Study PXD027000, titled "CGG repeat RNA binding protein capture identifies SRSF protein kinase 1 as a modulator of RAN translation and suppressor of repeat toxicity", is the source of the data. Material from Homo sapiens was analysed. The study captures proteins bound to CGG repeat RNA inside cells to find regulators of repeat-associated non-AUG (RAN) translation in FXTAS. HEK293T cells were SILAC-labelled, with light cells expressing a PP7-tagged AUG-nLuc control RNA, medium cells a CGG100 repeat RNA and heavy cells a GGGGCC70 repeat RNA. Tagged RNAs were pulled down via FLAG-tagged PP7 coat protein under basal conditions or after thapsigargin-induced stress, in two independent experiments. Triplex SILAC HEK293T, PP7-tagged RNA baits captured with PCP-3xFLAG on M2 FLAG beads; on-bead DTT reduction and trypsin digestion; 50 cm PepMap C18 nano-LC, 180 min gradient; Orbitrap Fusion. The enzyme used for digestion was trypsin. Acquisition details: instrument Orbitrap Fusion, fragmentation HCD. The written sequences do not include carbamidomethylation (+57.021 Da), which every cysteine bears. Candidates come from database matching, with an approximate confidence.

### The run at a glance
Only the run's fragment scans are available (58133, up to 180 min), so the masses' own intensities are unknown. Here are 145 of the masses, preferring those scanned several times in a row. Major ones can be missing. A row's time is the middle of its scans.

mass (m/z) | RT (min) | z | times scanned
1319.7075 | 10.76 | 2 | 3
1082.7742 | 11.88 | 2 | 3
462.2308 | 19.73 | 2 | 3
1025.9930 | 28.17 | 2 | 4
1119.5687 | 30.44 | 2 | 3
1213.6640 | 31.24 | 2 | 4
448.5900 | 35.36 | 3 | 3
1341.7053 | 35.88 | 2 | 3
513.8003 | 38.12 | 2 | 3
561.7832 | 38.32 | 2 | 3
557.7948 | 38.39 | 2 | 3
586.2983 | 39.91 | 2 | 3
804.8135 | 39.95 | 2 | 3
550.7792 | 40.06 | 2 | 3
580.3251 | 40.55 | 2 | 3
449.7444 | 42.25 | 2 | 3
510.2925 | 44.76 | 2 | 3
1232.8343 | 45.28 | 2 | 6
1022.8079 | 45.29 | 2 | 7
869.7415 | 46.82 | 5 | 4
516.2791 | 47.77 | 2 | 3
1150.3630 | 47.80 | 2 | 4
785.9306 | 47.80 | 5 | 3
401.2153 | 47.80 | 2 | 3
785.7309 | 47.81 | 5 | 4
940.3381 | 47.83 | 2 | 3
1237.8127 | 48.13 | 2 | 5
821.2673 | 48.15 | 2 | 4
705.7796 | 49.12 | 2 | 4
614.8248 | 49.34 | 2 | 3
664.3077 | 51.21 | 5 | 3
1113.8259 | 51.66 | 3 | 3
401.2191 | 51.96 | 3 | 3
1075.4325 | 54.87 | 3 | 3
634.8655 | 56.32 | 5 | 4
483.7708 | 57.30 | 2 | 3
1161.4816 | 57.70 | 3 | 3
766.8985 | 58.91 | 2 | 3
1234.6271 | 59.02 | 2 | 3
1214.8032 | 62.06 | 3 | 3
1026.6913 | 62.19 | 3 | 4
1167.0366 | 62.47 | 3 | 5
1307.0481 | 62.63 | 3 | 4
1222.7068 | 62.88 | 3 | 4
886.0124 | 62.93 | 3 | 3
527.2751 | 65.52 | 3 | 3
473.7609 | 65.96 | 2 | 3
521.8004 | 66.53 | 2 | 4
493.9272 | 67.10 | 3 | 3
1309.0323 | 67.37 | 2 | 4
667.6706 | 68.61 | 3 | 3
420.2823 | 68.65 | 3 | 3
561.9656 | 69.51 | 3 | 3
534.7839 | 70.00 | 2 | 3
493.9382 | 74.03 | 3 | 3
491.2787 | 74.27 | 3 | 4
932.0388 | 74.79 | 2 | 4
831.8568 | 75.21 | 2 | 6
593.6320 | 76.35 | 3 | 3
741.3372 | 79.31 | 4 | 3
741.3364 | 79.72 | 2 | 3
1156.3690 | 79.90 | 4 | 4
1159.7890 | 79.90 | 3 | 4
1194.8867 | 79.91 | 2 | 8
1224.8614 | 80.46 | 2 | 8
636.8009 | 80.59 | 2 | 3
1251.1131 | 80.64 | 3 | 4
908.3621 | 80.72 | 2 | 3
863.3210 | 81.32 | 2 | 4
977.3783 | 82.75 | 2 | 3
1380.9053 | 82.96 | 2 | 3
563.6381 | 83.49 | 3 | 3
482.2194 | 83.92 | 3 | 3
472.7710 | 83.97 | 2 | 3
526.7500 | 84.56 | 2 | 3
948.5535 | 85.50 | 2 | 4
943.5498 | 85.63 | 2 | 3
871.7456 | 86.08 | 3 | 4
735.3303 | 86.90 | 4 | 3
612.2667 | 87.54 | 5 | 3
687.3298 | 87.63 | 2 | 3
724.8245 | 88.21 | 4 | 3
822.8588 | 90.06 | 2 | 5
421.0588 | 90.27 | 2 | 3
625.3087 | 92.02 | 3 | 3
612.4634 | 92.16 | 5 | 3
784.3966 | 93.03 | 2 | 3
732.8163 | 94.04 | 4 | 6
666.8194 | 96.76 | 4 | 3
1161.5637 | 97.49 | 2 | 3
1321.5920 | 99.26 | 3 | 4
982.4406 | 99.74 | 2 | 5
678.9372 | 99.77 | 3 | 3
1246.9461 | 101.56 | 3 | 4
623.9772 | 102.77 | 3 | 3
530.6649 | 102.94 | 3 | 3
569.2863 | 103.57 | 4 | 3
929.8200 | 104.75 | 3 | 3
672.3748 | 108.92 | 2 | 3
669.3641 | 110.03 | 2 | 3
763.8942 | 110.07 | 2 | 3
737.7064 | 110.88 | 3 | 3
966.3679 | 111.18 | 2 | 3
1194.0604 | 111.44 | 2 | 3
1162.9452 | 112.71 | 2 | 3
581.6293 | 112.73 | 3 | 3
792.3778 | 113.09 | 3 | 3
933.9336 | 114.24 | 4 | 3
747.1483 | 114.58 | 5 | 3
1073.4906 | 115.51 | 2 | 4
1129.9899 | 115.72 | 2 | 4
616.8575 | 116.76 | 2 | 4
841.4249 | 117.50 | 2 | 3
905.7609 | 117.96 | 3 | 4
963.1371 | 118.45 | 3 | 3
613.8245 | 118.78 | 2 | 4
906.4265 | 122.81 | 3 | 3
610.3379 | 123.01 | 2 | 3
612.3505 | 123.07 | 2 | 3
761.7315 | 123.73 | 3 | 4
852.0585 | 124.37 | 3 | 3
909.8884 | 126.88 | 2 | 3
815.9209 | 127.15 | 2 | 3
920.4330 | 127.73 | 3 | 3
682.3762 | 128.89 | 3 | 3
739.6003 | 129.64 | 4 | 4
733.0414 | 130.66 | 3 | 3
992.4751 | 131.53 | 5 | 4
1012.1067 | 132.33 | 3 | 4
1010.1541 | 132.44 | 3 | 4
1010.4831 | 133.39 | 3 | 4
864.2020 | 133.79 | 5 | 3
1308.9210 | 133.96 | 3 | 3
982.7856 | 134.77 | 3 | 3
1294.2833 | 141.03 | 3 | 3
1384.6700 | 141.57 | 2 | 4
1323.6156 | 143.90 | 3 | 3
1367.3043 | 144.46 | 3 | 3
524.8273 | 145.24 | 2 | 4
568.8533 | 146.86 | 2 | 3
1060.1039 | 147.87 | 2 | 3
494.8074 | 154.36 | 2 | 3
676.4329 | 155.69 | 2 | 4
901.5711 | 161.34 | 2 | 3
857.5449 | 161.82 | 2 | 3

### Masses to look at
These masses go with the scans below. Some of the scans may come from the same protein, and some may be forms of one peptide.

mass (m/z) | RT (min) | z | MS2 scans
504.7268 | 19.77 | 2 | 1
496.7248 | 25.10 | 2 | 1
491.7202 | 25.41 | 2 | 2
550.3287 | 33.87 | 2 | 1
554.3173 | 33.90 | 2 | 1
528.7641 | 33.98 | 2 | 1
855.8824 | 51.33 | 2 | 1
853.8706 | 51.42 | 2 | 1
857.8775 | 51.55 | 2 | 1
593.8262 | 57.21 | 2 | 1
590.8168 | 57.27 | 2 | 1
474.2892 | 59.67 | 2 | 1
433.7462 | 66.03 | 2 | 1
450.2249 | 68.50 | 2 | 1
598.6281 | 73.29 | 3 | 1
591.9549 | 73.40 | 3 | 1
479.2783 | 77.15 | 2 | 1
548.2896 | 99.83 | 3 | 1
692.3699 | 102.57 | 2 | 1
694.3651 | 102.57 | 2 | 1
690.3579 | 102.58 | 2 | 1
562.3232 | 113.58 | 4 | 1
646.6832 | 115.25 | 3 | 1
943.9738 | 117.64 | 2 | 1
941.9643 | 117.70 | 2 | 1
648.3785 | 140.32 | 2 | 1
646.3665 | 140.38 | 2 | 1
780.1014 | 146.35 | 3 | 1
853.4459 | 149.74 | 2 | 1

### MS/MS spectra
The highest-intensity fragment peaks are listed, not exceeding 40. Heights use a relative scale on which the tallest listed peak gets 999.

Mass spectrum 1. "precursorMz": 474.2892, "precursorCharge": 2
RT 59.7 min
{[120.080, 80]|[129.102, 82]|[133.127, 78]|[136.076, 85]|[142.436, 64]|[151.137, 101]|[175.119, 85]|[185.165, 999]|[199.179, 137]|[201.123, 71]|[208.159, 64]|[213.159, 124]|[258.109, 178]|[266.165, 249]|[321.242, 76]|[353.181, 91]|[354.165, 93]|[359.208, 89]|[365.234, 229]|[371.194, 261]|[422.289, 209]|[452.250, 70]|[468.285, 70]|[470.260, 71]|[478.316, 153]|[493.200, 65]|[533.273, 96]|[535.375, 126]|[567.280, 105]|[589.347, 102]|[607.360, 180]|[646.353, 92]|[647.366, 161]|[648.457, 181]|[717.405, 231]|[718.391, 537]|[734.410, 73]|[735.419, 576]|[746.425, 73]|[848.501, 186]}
Peak assignments: 185.17 a2; 735.42 y6; 718.39 y6-NH3; 371.19 int IQE; 266.17 y2; 717.41 y6-H2O; 365.23 y3; 848.50 y7; 607.36 y5; 258.11 int QE; 478.32 y4; 213.16 b2; 589.35 y5-H2O; 151.14 y1; 353.18 int IQE-H2O; 359.21 y6-H2O^2; 133.13 y1-H2O; 470.26 b4; 452.25 b4-H2O
Match: VIQEIVDK[+4.0251]
Conf.: secure
Also possible: none close

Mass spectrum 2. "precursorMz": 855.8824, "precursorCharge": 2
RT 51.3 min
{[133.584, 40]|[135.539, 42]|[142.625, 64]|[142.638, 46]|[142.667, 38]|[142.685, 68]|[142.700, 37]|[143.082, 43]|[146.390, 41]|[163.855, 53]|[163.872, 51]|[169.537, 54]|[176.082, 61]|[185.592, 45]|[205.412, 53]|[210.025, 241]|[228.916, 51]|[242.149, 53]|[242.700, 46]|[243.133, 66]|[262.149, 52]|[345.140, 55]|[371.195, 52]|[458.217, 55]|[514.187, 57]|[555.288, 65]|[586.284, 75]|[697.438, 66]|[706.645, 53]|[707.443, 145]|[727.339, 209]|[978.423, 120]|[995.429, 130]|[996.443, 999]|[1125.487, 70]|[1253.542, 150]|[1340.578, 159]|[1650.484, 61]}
Peak assignments: 996.44 y10; 727.34 y7; 1340.58 y14; 1253.54 y13; 978.42 y10-H2O; 586.28 b7; 1125.49 y11; 243.13 int LE; 555.29 y5; 458.22 b5; 345.14 int ESGA; 242.15 b3; 371.20 b4
Match: AGLESGAEPGDGDSDTTK[+4.0251]
Conf.: probable
Also possible: none close

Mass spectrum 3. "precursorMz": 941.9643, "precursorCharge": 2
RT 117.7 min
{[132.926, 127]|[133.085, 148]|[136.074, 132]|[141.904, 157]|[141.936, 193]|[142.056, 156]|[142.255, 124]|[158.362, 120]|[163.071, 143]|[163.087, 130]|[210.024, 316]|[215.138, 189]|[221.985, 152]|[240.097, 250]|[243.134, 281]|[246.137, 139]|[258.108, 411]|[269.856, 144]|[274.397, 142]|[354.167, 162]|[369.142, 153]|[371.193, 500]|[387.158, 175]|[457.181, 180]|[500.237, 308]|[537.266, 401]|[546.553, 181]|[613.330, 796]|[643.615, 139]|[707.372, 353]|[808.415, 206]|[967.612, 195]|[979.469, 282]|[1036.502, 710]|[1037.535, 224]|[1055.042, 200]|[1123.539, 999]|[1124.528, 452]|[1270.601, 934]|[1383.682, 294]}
Peak assignments: 1123.54 y11; 1270.60 y12; 613.33 b5; 1036.50 y10; 371.19 b3; 258.11 int EQ; 537.27 y4; 707.37 y6; 500.24 b4; 1383.68 y13; 979.47 y9; 243.13 b2; 240.10 int EQ-H2O; 808.42 y7; 215.14 a2; 354.17 b3-NH3
Match: LEQELFSGGNTGINFEK
Conf.: secure
Also possible: none close

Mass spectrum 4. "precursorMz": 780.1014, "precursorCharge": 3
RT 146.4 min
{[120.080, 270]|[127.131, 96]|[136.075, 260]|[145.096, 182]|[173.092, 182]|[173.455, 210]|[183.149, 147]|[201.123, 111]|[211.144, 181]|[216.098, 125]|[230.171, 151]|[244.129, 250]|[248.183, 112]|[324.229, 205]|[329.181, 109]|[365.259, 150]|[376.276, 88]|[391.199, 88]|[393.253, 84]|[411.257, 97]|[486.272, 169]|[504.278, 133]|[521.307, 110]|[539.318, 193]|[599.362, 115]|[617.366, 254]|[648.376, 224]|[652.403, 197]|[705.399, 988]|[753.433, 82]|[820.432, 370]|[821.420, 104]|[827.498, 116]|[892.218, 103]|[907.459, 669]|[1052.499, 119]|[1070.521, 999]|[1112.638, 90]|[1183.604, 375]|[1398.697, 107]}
Peak assignments: 1070.52 y10; 705.40 y7; 907.46 y9; 1183.60 y11; 820.43 y8; 120.08 imm. F; 136.08 imm. Y; 617.37 b6; 244.13 b3; 648.38 y6; 324.23 int LLP; 652.40 int PILSQI; 539.32 int PILSQ; 173.09 b2; 145.10 a2; 211.14 int LP; 486.27 b5-H2O; 365.26 y3; 183.15 int LP-CO; 504.28 b5; 216.10 int SQ; 1052.50 y10-H2O; 827.50 b8; 599.36 b6-H2O; 201.12 int LS; 329.18 int LSQ; 1398.70 y13; 391.20 b4
Match: TAAFLLPILSQIYSDGPGEALR[+6.0201]
Conf.: probable
Also possible: none close

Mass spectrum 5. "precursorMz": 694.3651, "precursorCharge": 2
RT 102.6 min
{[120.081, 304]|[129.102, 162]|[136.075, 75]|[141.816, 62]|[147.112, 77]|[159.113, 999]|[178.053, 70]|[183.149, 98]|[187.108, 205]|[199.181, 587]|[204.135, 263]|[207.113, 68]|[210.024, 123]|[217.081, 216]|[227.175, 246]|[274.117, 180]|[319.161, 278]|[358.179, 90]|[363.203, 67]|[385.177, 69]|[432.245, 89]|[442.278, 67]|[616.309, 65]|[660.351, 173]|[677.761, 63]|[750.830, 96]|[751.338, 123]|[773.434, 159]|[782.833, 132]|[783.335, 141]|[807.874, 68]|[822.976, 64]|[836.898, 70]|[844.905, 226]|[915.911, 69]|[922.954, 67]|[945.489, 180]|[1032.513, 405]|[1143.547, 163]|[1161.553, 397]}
Peak assignments: 199.18 a2; 1032.51 y10; 1161.55 y11; 227.18 b2; 945.49 y9; 660.35 y6; 1143.55 y11-H2O; 773.43 y7; 442.28 y4
Match: LLESGDLSMSSIK[+8.0142]
Conf.: secure
Also possible: none close

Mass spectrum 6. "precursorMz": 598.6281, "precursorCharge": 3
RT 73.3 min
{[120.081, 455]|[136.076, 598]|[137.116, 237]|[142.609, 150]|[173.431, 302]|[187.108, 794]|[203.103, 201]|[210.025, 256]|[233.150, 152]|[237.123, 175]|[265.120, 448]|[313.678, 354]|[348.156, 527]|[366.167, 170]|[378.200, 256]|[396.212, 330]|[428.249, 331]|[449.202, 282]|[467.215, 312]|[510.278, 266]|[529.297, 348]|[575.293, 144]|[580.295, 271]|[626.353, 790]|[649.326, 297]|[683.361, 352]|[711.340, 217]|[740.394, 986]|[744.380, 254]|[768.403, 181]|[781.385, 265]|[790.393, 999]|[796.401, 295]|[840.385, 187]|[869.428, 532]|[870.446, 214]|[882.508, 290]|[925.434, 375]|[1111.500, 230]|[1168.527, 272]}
Peak assignments: 790.39 y15^2; 740.39 y8; 187.11 a2; 626.35 y6; 869.43 y9; 120.08 imm. F; 925.43 b8; 313.68 y6^2; 683.36 y7; 529.30 y5; 428.25 y4; 649.33 b6; 796.40 b7; 1168.53 b11; 781.39 y15-H2O^2; 1111.50 b10; 768.40 a7
Match: DVGR[+10.0083]PNFEEGGPTSVGR[+10.0083]
Conf.: secure
Also possible: none close

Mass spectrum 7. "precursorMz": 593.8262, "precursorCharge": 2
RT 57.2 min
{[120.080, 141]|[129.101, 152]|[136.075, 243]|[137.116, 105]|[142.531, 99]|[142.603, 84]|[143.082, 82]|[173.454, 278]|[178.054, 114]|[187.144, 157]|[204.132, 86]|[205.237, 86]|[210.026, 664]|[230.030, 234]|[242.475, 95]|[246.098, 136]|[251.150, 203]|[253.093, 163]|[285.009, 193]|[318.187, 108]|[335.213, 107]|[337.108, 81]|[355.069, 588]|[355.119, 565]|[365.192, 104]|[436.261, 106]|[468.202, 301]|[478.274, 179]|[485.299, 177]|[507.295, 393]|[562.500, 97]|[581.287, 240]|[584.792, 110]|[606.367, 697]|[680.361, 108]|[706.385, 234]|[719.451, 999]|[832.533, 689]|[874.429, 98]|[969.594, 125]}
Peak assignments: 719.45 y7; 606.37 y6; 832.53 y8; 355.12 b3; 507.30 y5; 468.20 b4; 581.29 b5; 251.15 int HL; 485.30 y9^2; 969.59 y9; 680.36 b6; 318.19 y3-NH3; 335.21 y3; 436.26 y4; 337.11 b3-H2O
Match: GCHLLVATPGR[+6.0201]
Conf.: secure
Also possible: none close

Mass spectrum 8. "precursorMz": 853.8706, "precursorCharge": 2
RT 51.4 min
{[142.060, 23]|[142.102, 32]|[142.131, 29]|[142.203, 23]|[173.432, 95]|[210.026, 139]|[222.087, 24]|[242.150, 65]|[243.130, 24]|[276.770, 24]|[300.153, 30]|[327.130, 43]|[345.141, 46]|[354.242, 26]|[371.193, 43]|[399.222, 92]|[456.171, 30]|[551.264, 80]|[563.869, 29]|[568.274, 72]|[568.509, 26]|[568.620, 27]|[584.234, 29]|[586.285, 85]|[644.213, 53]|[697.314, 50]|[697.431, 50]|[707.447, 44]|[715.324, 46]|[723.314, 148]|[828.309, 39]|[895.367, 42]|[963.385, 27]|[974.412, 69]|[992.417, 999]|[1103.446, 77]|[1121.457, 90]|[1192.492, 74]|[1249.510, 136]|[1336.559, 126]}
Relative to scan 2, this peptide measures about 4.02 Da lighter. Recurring here: that scan's b3, b4 and b7. Shifted by that mass: scan 2's y5 to 551.26, y7 to 723.31, y10 to 992.42, y11 to 1121.46, y13 to 1249.51.
Peak assignments: 992.42 y10; 723.31 y7; 1249.51 y13; 1336.56 y14; 1121.46 y11; 586.29 b7; 551.26 y5; 1103.45 y11-H2O; 1192.49 y12; 568.27 b7-H2O; 974.41 y10-H2O; 242.15 b3; 697.31 b8-H2O; 345.14 int ESGA; 715.32 b8; 327.13 int PGDG; 371.19 b4; 895.37 y9; 300.15 int GLE
Match: AGLESGAEPGDGDSDTTK
Conf.: secure
Also possible: none close

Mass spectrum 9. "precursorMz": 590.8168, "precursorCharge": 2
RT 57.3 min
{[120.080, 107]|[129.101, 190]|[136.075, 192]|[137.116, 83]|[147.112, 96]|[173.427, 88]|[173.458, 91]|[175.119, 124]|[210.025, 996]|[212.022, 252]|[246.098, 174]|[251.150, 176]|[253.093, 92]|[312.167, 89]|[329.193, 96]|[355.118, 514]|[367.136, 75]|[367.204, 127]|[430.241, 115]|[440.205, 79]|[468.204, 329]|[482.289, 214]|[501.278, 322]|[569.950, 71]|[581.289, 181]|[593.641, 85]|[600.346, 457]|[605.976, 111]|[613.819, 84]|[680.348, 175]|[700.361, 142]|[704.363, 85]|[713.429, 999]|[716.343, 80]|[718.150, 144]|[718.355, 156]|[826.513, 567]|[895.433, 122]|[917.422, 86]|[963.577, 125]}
Compared with scan 7, this peptide measures about 6.02 Da lighter. The peaks in common include scan 7's b3, b4, b5 and b6. Shifted by that mass: scan 7's y3 to 329.19, y4 to 430.24, y5 to 501.28, y6 to 600.35, y7 to 713.43.
Peak assignments: 713.43 y7; 826.51 y8; 355.12 b3; 600.35 y6; 468.20 b4; 501.28 y5; 482.29 y9^2; 581.29 b5; 251.15 int HL; 680.35 b6; 963.58 y9; 175.12 y1; 430.24 y4; 329.19 y3; 312.17 y3-NH3; 440.21 a4
Match: GCHLLVATPGR
Conf.: secure
Also possible: none close

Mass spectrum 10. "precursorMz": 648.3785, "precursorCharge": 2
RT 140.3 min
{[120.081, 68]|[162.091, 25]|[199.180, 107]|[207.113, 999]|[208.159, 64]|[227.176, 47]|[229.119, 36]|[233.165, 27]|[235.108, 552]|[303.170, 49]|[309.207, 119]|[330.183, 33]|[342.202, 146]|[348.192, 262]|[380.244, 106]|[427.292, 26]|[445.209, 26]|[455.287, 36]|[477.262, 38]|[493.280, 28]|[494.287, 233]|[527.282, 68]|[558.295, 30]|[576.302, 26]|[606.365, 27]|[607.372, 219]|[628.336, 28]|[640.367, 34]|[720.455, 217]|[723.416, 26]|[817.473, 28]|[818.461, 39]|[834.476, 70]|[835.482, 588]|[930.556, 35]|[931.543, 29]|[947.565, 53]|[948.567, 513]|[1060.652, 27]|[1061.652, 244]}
Peak assignments: 207.11 a2; 835.48 y8; 235.11 b2; 948.57 y9; 348.19 b3; 1061.65 y10; 494.29 y5; 607.37 y6; 720.46 y7; 342.20 int LLD; 309.21 y3; 199.18 int LL-CO; 380.24 y4; 120.08 imm. F; 208.16 y2; 227.18 int LL; 818.46 y8-NH3; 477.26 y5-NH3; 229.12 int LD; 455.29 int LLDL; 930.56 y9-H2O; 330.18 b3-H2O; 558.30 b5-H2O; 931.54 y9-NH3; 817.47 y8-H2O; 576.30 b5
Match: SFLLDLLNATGK[+4.0251]
Conf.: secure
Also possible: none close

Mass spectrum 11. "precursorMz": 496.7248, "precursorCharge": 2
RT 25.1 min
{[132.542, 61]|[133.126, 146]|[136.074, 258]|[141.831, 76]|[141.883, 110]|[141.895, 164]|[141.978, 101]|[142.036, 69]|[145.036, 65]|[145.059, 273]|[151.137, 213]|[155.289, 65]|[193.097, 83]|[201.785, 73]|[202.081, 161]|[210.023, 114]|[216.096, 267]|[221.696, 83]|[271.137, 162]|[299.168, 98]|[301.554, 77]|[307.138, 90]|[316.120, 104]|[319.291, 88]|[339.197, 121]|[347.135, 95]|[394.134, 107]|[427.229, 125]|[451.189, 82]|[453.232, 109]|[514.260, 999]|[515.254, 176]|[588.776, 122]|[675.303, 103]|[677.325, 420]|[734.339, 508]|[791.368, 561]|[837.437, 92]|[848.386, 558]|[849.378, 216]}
Peak assignments: 514.26 y4; 791.37 y7; 848.39 y8; 734.34 y6; 677.33 y5; 145.06 b2; 216.10 int SQ; 136.07 imm. Y; 202.08 b3; 427.23 y3; 316.12 b5; 299.17 y2
Match: SGGGGYSQNR[+10.0083]
Conf.: secure
Also possible: none close

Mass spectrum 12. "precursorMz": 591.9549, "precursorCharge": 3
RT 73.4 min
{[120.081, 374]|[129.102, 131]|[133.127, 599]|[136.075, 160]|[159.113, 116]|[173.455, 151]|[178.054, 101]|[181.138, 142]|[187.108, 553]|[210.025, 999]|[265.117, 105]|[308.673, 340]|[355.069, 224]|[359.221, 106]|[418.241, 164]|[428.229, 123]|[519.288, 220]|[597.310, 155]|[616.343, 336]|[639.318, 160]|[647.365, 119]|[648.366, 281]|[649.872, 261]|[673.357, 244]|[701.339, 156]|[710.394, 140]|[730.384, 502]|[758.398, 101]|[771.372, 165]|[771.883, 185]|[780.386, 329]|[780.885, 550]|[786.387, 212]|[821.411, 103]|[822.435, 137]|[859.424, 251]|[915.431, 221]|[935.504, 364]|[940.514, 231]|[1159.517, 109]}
Peak assignments: 187.11 a2; 780.89 y15^2 13C; 730.38 y8; 120.08 imm. F; 308.67 y6^2; 616.34 y6; 780.39 y15^2; 859.42 y9; 673.36 y7; 915.43 b8; 519.29 y5; 786.39 b7; 771.37 y15-H2O^2; 418.24 y4; 639.32 b6; 428.23 b4; 821.41 y16-NH3^2; 758.40 a7
Match: DVGRPNFEEGGPTSVGR
Conf.: secure
Also possible: none close

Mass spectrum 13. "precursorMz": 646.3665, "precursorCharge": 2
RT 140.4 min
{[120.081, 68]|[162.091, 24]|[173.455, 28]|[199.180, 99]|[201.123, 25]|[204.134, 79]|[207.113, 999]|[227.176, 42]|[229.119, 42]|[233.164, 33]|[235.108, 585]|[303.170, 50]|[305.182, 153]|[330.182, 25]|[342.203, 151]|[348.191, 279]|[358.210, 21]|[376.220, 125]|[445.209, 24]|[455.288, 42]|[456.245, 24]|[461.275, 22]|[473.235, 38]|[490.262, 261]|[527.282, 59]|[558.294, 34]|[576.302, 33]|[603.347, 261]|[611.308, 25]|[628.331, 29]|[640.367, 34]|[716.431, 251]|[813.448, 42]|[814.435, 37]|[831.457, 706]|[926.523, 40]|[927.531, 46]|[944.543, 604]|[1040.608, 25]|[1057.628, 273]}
Relative to scan 10, the neutral mass is about 4.02 Da lighter. The peaks in common include scan 10's b2, b3 and b5. Moved by the same mass: that scan's y2 to 204.13, y3 to 305.18, y4 to 376.22, y5 to 490.26, y6 to 603.35.
Peak assignments: 207.11 a2; 831.46 y8; 944.54 y9; 235.11 b2; 348.19 b3; 1057.63 y10; 490.26 y5; 603.35 y6; 716.43 y7; 305.18 y3; 342.20 int LLD; 376.22 y4; 199.18 int LL-CO; 204.13 y2; 120.08 imm. F; 927.53 y9-H2O 13C; 227.18 int LL; 229.12 int LD; 813.45 y8-H2O; 455.29 int LLDL; 926.52 y9-H2O; 473.24 y5-NH3; 814.44 y8-NH3; 558.29 b5-H2O; 576.30 b5; 330.18 b3-H2O; 1040.61 y10-NH3; 201.12 int LD-CO; 456.25 int DLLN; 461.28 b4; 358.21 y4-H2O
Match: SFLLDLLNATGK
Conf.: secure
Also possible: none close

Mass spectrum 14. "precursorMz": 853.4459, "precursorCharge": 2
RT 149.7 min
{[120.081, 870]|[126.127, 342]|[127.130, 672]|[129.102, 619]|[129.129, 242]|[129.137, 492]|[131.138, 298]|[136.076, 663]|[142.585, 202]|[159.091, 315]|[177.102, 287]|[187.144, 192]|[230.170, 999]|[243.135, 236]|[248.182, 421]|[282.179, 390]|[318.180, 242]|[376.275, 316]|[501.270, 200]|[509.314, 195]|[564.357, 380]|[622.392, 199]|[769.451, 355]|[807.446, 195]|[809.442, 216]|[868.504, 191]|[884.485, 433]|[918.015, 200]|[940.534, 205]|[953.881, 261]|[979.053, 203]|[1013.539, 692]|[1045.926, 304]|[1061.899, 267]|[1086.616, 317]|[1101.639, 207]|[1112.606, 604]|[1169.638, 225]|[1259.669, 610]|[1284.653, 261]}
Peak assignments: 120.08 imm. F; 1013.54 y8; 1259.67 y10; 1112.61 y9; 884.49 y7; 282.18 y2; 769.45 y6; 177.10 a2; 318.18 b3; 622.39 y5; 509.31 y4
Match: GFLEFVEDFIQVPR[+10.0083]
Conf.: secure
Also possible: none close

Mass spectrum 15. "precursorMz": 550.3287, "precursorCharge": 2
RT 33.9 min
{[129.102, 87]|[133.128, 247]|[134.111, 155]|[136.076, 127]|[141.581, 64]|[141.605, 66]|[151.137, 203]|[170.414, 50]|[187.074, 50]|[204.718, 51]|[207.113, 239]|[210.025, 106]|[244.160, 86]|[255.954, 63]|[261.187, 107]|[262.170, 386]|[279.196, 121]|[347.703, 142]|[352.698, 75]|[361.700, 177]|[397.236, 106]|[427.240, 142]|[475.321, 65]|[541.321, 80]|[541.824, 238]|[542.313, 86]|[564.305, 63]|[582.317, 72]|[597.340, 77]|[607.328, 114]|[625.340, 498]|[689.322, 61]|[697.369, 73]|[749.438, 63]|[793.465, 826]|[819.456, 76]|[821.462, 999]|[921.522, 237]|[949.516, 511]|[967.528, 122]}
Peak assignments: 821.46 b7; 793.47 a7; 949.52 b8; 625.34 b5; 262.17 y2-NH3; 133.13 y1-H2O; 921.52 a8; 151.14 y1; 361.70 b6^2; 134.11 y1-NH3; 427.24 b3; 136.08 imm. Y; 279.20 y2; 607.33 b5-H2O; 261.19 y2-H2O; 541.32 p-H2O^2; 352.70 b6-H2O^2; 475.32 y4
Match: YTR[+6.0201]PTPVQK[+4.0251]
Conf.: secure
Also possible: none close

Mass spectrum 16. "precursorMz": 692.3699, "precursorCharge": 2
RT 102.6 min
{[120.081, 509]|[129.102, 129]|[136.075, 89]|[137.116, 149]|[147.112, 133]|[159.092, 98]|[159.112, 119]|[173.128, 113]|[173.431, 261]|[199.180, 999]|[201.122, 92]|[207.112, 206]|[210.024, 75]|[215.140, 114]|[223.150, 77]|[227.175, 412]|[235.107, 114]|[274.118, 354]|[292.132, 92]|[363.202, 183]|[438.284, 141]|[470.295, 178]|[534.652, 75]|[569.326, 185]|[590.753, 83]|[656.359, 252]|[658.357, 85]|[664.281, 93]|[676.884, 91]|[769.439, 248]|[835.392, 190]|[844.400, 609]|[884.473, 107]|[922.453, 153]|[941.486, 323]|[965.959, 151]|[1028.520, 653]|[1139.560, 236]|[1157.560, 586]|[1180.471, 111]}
Relative to scan 5, the neutral mass is about 3.99 Da lighter. Recurring here: that scan's b2. Moved by the same mass: that scan's y4 to 438.28, y6 to 656.36, y7 to 769.44, y9 to 941.49, y10 to 1028.52.
Peak assignments: 199.18 a2; 1028.52 y10; 1157.56 y11; 227.18 b2; 941.49 y9; 656.36 y6; 769.44 y7; 1139.56 y11-H2O; 569.33 y5; 438.28 y4; 173.13 int LS-CO; 884.47 y8; 201.12 int LS
Match: LLESGDLSMSSIK[+4.0251]
Conf.: secure
Also possible: none close

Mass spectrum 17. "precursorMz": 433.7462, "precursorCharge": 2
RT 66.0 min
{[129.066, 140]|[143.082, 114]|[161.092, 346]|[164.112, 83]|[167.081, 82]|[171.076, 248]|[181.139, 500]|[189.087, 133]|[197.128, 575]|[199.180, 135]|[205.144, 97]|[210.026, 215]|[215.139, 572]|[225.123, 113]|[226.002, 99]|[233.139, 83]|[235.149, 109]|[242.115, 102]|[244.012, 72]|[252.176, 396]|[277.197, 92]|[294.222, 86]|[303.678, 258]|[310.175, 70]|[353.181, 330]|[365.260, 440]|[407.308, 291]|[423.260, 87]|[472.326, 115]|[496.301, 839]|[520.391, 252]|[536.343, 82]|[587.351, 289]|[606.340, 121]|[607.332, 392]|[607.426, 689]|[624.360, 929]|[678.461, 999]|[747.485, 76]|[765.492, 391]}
Peak assignments: 624.36 y5; 496.30 y4; 215.14 a2; 181.14 y1; 365.26 y3; 252.18 y2; 607.33 y5-NH3; 353.18 b3-H2O; 225.12 b2-H2O; 235.15 y2-NH3; 164.11 y1-NH3
Match: EIQMLAR[+6.0201]
Conf.: secure
Also possible: none close

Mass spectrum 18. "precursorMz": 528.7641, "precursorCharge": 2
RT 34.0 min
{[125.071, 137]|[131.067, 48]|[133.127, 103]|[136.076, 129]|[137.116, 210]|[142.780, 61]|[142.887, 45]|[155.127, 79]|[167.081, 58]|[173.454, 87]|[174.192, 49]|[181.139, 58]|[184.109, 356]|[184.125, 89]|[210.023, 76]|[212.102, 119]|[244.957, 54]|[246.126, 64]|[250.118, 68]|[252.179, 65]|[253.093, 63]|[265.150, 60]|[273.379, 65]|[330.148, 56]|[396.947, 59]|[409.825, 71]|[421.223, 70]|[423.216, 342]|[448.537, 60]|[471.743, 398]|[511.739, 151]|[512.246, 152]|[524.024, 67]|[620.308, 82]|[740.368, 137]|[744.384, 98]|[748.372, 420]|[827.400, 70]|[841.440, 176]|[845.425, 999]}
Peak assignments: 845.43 y8; 748.37 y7; 471.74 y9^2; 184.11 a2; 423.22 y8^2; 137.12 y1-H2O; 136.08 imm. Y; 212.10 b2; 620.31 y5; 155.13 y1
Match: NPPGASTYNK[+8.0142]
Conf.: secure
Also possible: none close

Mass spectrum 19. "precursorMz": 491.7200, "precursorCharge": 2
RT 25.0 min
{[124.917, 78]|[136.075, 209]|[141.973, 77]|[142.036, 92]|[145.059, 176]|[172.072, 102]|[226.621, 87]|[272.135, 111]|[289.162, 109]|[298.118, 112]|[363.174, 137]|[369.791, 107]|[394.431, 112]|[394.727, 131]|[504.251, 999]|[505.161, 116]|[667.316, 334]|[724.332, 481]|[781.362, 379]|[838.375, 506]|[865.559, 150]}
Compared with scan 11, the neutral mass is about 10.01 Da lighter. The peaks in common include scan 11's b2. Moved by the same mass: that scan's y2 to 289.16, y4 to 504.25, y5 to 667.32, y6 to 724.33, y7 to 781.36.
Peak assignments: 504.25 y4; 838.38 y8; 724.33 y6; 781.36 y7; 667.32 y5; 136.08 imm. Y; 145.06 b2; 298.12 b5-H2O; 272.14 y2-NH3; 289.16 y2; 172.07 int GGG
Match: SGGGGYSQNR
Conf.: secure
Also possible: none close

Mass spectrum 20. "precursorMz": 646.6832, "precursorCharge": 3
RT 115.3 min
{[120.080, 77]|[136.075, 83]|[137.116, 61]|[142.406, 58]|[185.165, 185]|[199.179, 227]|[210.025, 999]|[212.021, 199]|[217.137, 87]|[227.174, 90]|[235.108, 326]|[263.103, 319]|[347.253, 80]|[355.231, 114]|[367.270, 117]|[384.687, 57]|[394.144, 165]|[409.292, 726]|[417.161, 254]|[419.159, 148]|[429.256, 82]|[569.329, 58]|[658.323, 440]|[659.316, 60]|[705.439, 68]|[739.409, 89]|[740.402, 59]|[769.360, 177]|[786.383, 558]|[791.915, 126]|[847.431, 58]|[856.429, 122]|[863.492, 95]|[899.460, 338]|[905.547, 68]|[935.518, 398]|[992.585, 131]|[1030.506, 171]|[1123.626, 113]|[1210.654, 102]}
Compared with scan 5, the neutral mass is about 550.31 Da heavier. The peaks in common include scan 5's b2. Shifted by that mass: scan 5's y4 to 992.59 (y9 here), y6 to 1210.65 (y11 here).
Peak assignments: 199.18 a2; 992.59 y9; 791.92 y15^2; 856.43 y16^2; 355.23 y3; 1123.63 y10; 1210.65 y11; 227.17 b2; 705.44 y6; 905.55 y8; 847.43 y16-H2O^2; 569.33 y5
Match: LLESGDLSMSSIK[+8.0142]VDGIR[+10.0083]
Conf.: secure
Also possible: none close

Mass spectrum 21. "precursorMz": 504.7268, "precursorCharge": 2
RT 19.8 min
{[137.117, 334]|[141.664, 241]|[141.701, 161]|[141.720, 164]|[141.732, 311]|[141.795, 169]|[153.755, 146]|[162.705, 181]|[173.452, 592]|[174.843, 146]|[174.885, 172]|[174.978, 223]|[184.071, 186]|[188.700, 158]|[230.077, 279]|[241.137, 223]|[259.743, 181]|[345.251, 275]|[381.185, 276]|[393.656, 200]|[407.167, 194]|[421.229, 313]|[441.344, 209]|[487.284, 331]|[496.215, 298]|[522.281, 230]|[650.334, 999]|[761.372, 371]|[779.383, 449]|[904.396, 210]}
Peak assignments: 650.33 y6; 779.38 y7; 761.37 y7-H2O; 137.12 y1-H2O; 421.23 y3; 496.22 p-NH3^2; 230.08 b2; 381.19 y7-H2O^2; 522.28 y4
Match: NDEGATHEK[+8.0142]
Conf.: secure
Also possible: none close

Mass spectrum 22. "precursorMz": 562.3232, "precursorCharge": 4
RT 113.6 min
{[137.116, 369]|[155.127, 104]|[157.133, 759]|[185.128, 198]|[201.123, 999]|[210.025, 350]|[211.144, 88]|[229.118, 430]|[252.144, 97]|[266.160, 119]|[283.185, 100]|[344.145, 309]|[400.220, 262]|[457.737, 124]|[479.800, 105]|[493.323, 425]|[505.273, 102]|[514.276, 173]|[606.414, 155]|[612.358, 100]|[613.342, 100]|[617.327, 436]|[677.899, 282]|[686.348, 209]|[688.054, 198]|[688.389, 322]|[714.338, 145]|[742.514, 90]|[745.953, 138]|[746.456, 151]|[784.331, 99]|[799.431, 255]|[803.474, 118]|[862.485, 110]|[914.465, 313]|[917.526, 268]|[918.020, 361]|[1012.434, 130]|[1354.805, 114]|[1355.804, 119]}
Peak assignments: 157.13 a2; 493.32 y4; 137.12 y1-H2O; 918.02 y16^2 13C; 688.39 y18^3 13C; 344.15 int DID; 677.90 y12^2; 917.53 y16^2; 185.13 b2; 688.05 y18^3; 746.46 y13^2 13C; 745.95 y13^2; 266.16 y2-NH3; 803.47 y14^2; 479.80 y8^2; 155.13 y1; 283.19 y2; 742.51 y6
Match: ALDIDLDK[+8.0142]PLADSEK[+8.0142]LPIQK[+8.0142]
Conf.: secure
Also possible: none close

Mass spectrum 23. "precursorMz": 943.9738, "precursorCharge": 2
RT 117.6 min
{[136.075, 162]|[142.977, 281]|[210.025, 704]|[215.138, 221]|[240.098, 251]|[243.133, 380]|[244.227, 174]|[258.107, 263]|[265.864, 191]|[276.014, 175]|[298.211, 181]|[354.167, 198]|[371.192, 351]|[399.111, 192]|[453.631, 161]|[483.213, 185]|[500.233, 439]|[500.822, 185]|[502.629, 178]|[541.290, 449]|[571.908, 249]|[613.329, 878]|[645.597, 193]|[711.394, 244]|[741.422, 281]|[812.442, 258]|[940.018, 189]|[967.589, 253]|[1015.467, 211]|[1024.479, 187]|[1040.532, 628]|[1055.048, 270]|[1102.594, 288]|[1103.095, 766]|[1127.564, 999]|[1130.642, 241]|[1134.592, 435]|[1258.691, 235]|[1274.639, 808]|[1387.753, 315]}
Relative to scan 3, this peptide measures about 4.02 Da heavier. Recurring here: that scan's b2, b3 and b4. Moved by the same mass: scan 3's y4 to 541.29, y6 to 711.39, y7 to 812.44, y10 to 1040.53, y11 to 1127.56.
Peak assignments: 1127.56 y11; 1274.64 y12; 1040.53 y10; 541.29 y4; 500.23 b4; 243.13 b2; 371.19 b3; 258.11 int EQ; 812.44 y7; 240.10 int EQ-H2O; 711.39 y6; 215.14 a2; 354.17 b3-NH3; 483.21 b4-NH3
Match: LEQELFSGGNTGINFEK[+4.0251]
Conf.: secure
Also possible: none close

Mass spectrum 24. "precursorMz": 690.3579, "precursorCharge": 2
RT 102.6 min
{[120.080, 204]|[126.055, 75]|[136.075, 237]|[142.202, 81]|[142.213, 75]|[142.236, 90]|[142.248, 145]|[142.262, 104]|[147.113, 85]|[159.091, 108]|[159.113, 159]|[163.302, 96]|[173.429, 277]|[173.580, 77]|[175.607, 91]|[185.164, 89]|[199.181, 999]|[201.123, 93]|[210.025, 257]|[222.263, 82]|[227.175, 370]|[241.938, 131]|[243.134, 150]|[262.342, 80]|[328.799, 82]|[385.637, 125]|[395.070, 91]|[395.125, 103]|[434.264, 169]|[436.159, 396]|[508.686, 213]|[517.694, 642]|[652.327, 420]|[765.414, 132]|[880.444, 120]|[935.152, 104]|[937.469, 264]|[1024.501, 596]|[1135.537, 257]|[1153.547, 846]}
Relative to scan 16, the neutral mass is about 4.02 Da lighter. Shared peaks include that scan's b2. Shifted by that mass: that scan's y4 to 434.26, y6 to 652.33, y7 to 765.41, y8 to 880.44, y9 to 937.47.
Peak assignments: 199.18 a2; 1153.55 y11; 1024.50 y10; 652.33 y6; 227.18 b2; 937.47 y9; 1135.54 y11-H2O; 434.26 y4; 243.13 int LE; 765.41 y7; 880.44 y8; 201.12 int LS; 147.11 y1
Match: LLESGDLSMSSIK
Conf.: secure
Also possible: none close

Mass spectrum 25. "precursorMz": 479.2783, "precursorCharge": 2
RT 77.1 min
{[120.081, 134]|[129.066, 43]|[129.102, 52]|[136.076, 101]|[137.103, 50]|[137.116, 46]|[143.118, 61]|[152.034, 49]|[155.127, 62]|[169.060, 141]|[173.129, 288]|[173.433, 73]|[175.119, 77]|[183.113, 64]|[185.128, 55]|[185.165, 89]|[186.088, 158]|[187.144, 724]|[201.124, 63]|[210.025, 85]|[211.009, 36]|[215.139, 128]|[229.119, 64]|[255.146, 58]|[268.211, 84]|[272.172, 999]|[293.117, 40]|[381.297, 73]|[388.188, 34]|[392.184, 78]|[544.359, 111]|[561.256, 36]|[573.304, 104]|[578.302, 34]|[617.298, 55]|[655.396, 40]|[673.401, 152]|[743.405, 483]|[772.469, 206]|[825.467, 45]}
Peak assignments: 772.47 y6; 186.09 b2; 673.40 y5; 169.06 b2-NH3; 544.36 y4; 136.08 imm. Y; 268.21 y2; 392.18 int VEY; 381.30 y3; 155.13 y1; 137.12 y1-H2O; 655.40 y5-H2O
Match: GQVEYLLK[+8.0142]
Conf.: secure
Also possible: none close

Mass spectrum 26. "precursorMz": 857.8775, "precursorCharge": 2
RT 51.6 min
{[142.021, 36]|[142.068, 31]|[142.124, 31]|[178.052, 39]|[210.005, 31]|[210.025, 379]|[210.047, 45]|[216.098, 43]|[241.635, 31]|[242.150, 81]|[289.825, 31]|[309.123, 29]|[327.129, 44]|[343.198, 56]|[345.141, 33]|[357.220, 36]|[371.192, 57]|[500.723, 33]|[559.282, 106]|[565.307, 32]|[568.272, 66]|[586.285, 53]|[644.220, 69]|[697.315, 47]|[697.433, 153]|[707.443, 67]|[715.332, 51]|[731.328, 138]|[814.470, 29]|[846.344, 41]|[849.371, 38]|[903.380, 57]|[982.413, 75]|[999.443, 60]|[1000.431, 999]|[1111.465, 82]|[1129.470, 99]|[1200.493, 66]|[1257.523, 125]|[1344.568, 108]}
Compared with scan 8, this peptide measures about 8.01 Da heavier. Shared peaks include that scan's b3, b4, b7 and b8. Moved by the same mass: that scan's y5 to 559.28, y7 to 731.33, y9 to 903.38, y10 to 1000.43, y11 to 1129.47.
Peak assignments: 1000.43 y10; 731.33 y7; 1257.52 y13; 1344.57 y14; 559.28 y5; 1129.47 y11; 1111.47 y11-H2O; 242.15 b3; 982.41 y10-H2O; 568.27 b7-H2O; 1200.49 y12; 371.19 b4; 903.38 y9; 343.20 a4; 586.29 b7; 715.33 b8; 697.32 b8-H2O; 327.13 int PGDG; 216.10 int SGA; 846.34 y8; 849.37 p-NH3^2; 357.22 y3; 345.14 int ESGA; 500.72 y10^2
Match: AGLESGAEPGDGDSDTTK[+8.0142]
Conf.: secure
Also possible: none close

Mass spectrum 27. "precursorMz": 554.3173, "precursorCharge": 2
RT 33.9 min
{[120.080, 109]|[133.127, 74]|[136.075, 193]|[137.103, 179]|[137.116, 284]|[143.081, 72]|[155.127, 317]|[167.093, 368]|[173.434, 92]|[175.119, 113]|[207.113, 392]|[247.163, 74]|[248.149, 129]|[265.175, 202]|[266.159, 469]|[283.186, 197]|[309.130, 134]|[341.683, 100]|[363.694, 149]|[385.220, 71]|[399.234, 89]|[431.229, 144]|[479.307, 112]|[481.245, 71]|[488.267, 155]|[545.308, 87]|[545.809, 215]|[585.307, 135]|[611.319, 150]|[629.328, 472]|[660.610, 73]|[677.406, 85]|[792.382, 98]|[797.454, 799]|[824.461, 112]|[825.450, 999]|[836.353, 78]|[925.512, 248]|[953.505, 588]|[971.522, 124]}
Peak assignments: 825.45 b7; 797.45 a7; 953.51 b8; 629.33 b5; 266.16 y2-NH3; 155.13 y1; 137.12 y1-H2O; 925.51 a8; 545.81 p-NH3^2; 265.18 y2-H2O; 283.19 y2; 136.08 imm. Y; 611.32 b5-H2O; 363.69 b6^2; 431.23 b3; 479.31 y4; 545.31 p-H2O^2; 677.41 y6
Match: YTR[+10.0083]PTPVQK[+8.0142]
Conf.: secure
Also possible: none close

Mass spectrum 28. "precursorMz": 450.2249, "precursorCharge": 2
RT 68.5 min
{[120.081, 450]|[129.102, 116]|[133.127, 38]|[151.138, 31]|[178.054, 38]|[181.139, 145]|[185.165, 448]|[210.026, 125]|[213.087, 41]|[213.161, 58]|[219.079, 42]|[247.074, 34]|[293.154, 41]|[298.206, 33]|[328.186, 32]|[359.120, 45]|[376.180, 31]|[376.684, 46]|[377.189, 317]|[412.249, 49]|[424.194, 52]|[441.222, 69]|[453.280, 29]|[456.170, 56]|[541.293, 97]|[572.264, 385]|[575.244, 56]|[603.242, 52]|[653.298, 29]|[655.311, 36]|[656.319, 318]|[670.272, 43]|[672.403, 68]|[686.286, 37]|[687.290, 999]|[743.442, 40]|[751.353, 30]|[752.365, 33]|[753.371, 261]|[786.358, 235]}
Peak assignments: 687.29 y5; 185.17 a2; 572.26 y4; 786.36 y6; 181.14 y1; 441.22 y3; 213.16 b2; 424.19 y3-NH3; 219.08 int DM-CO; 293.15 y2-NH3; 247.07 int DM; 328.19 b3
Match: LVDMMER[+6.0201]
Conf.: secure
Also possible: none close

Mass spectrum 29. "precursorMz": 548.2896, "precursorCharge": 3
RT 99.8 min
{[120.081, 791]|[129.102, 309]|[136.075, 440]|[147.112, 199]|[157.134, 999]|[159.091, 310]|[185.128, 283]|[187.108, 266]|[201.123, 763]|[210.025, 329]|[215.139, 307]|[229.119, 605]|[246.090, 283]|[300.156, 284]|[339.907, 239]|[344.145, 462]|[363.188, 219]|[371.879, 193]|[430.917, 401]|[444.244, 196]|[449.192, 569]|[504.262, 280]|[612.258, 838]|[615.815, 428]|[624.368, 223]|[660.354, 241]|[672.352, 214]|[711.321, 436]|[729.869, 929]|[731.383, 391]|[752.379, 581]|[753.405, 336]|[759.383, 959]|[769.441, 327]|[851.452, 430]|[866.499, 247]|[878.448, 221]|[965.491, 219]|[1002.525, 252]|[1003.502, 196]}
Against scan 22, the neutral mass is about 603.42 Da lighter. Shared peaks include that scan's b2. Shifted by that mass, divided by the ion's charge: that scan's y13^2 to 444.24 (y8^2 here), y16^2 to 615.82 (y11^2 here).
Peak assignments: 157.13 a2; 759.38 y7; 729.87 y13^2; 344.15 int DID; 615.82 y11^2; 129.10 y1-H2O; 300.16 b3; 185.13 b2; 1002.53 y9; 363.19 y3; 672.35 y12^2; 147.11 y1; 444.24 y8^2
Match: ALDIDLDKPLADSEK
Conf.: secure
Also possible: none close

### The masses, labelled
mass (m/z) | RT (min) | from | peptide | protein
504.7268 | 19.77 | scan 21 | NDEGATHEK[+8.0142] | AP3D1
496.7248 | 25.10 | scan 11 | SGGGGYSQNR[+10.0083] | HNRNPUL1
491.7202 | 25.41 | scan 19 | SGGGGYSQNR | HNRNPUL1
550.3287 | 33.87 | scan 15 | YTR[+6.0201]PTPVQK[+4.0251] | DDX3X (or a close relative)
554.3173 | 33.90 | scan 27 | YTR[+10.0083]PTPVQK[+8.0142] | DDX3X (or a close relative)
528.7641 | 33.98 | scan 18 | NPPGASTYNK[+8.0142] | HNRNPUL1
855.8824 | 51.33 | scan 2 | AGLESGAEPGDGDSDTTK[+4.0251] | DKC1
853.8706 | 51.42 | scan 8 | AGLESGAEPGDGDSDTTK | DKC1
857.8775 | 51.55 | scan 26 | AGLESGAEPGDGDSDTTK[+8.0142] | DKC1
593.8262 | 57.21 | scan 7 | GCHLLVATPGR[+6.0201] | DDX3X (or a close relative)
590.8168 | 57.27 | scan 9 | GCHLLVATPGR | DDX3X (or a close relative)
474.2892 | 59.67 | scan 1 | VIQEIVDK[+4.0251] | FXR1 (or a close relative)
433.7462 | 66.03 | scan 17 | EIQMLAR[+6.0201] | DDX3X (or a close relative)
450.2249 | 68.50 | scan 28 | LVDMMER[+6.0201] | DDX3X (or a close relative)
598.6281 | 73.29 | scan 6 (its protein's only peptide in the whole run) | DVGR[+10.0083]PNFEEGGPTSVGR[+10.0083] | GIGYF2 (rests on one peptide)
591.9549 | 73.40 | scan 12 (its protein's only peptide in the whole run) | DVGRPNFEEGGPTSVGR | GIGYF2 (rests on one peptide)
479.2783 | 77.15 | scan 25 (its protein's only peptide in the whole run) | GQVEYLLK[+8.0142] | CBX5 (rests on one peptide)
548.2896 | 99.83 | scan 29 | ALDIDLDKPLADSEK | AP3D1
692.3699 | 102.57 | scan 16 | LLESGDLSMSSIK[+4.0251] | AP3D1
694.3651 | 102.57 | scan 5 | LLESGDLSMSSIK[+8.0142] | AP3D1
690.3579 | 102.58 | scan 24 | LLESGDLSMSSIK | AP3D1
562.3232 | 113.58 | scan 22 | ALDIDLDK[+8.0142]PLADSEK[+8.0142]LPIQK[+8.0142] | AP3D1
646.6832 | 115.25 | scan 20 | LLESGDLSMSSIK[+8.0142]VDGIR[+10.0083] | AP3D1
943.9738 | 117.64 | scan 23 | LEQELFSGGNTGINFEK[+4.0251] | DDX3X (or a close relative)
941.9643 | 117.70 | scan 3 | LEQELFSGGNTGINFEK | DDX3X (or a close relative)
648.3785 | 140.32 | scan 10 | SFLLDLLNATGK[+4.0251] | DDX3X
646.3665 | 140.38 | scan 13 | SFLLDLLNATGK | DDX3X
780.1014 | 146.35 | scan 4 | TAAFLLPILSQIYSDGPGEALR[+6.0201] | DDX3X
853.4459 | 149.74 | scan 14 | GFLEFVEDFIQVPR[+10.0083] | FXR1

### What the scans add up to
- Scans 1 and 14: 2 peptides of RNA-binding protein FXR1 (FXR1, P51114). These scans cover residues 277-290 and 303-310 of its 621 residues. 1 of the peptides could also come from a close relative.
- Scans 3, 4, 7, 9, 10, 13, 15, 17, 23, 27 and 28: 7 peptides of ATP-dependent RNA helicase DDX3X (DDX3X, O00571). These scans cover residues 146-162, 200-208, 231-252, 316-333, 388-394 and 429-440 of its 662 residues. 5 of the peptides could also come from a close relative.
- Scans 5, 16, 20, 21, 22, 24 and 29: 5 peptides of AP-3 complex subunit delta-1 (AP3D1, O14617). These scans cover residues 801-820, 1027-1035 and 1061-1078 of its 1153 residues.
- Scans 11, 18 and 19: 2 peptides of Heterogeneous nuclear ribonucleoprotein U-like protein 1 (HNRNPUL1, Q9BUJ2). These scans cover residues 662-671 and 722-731 of its 856 residues.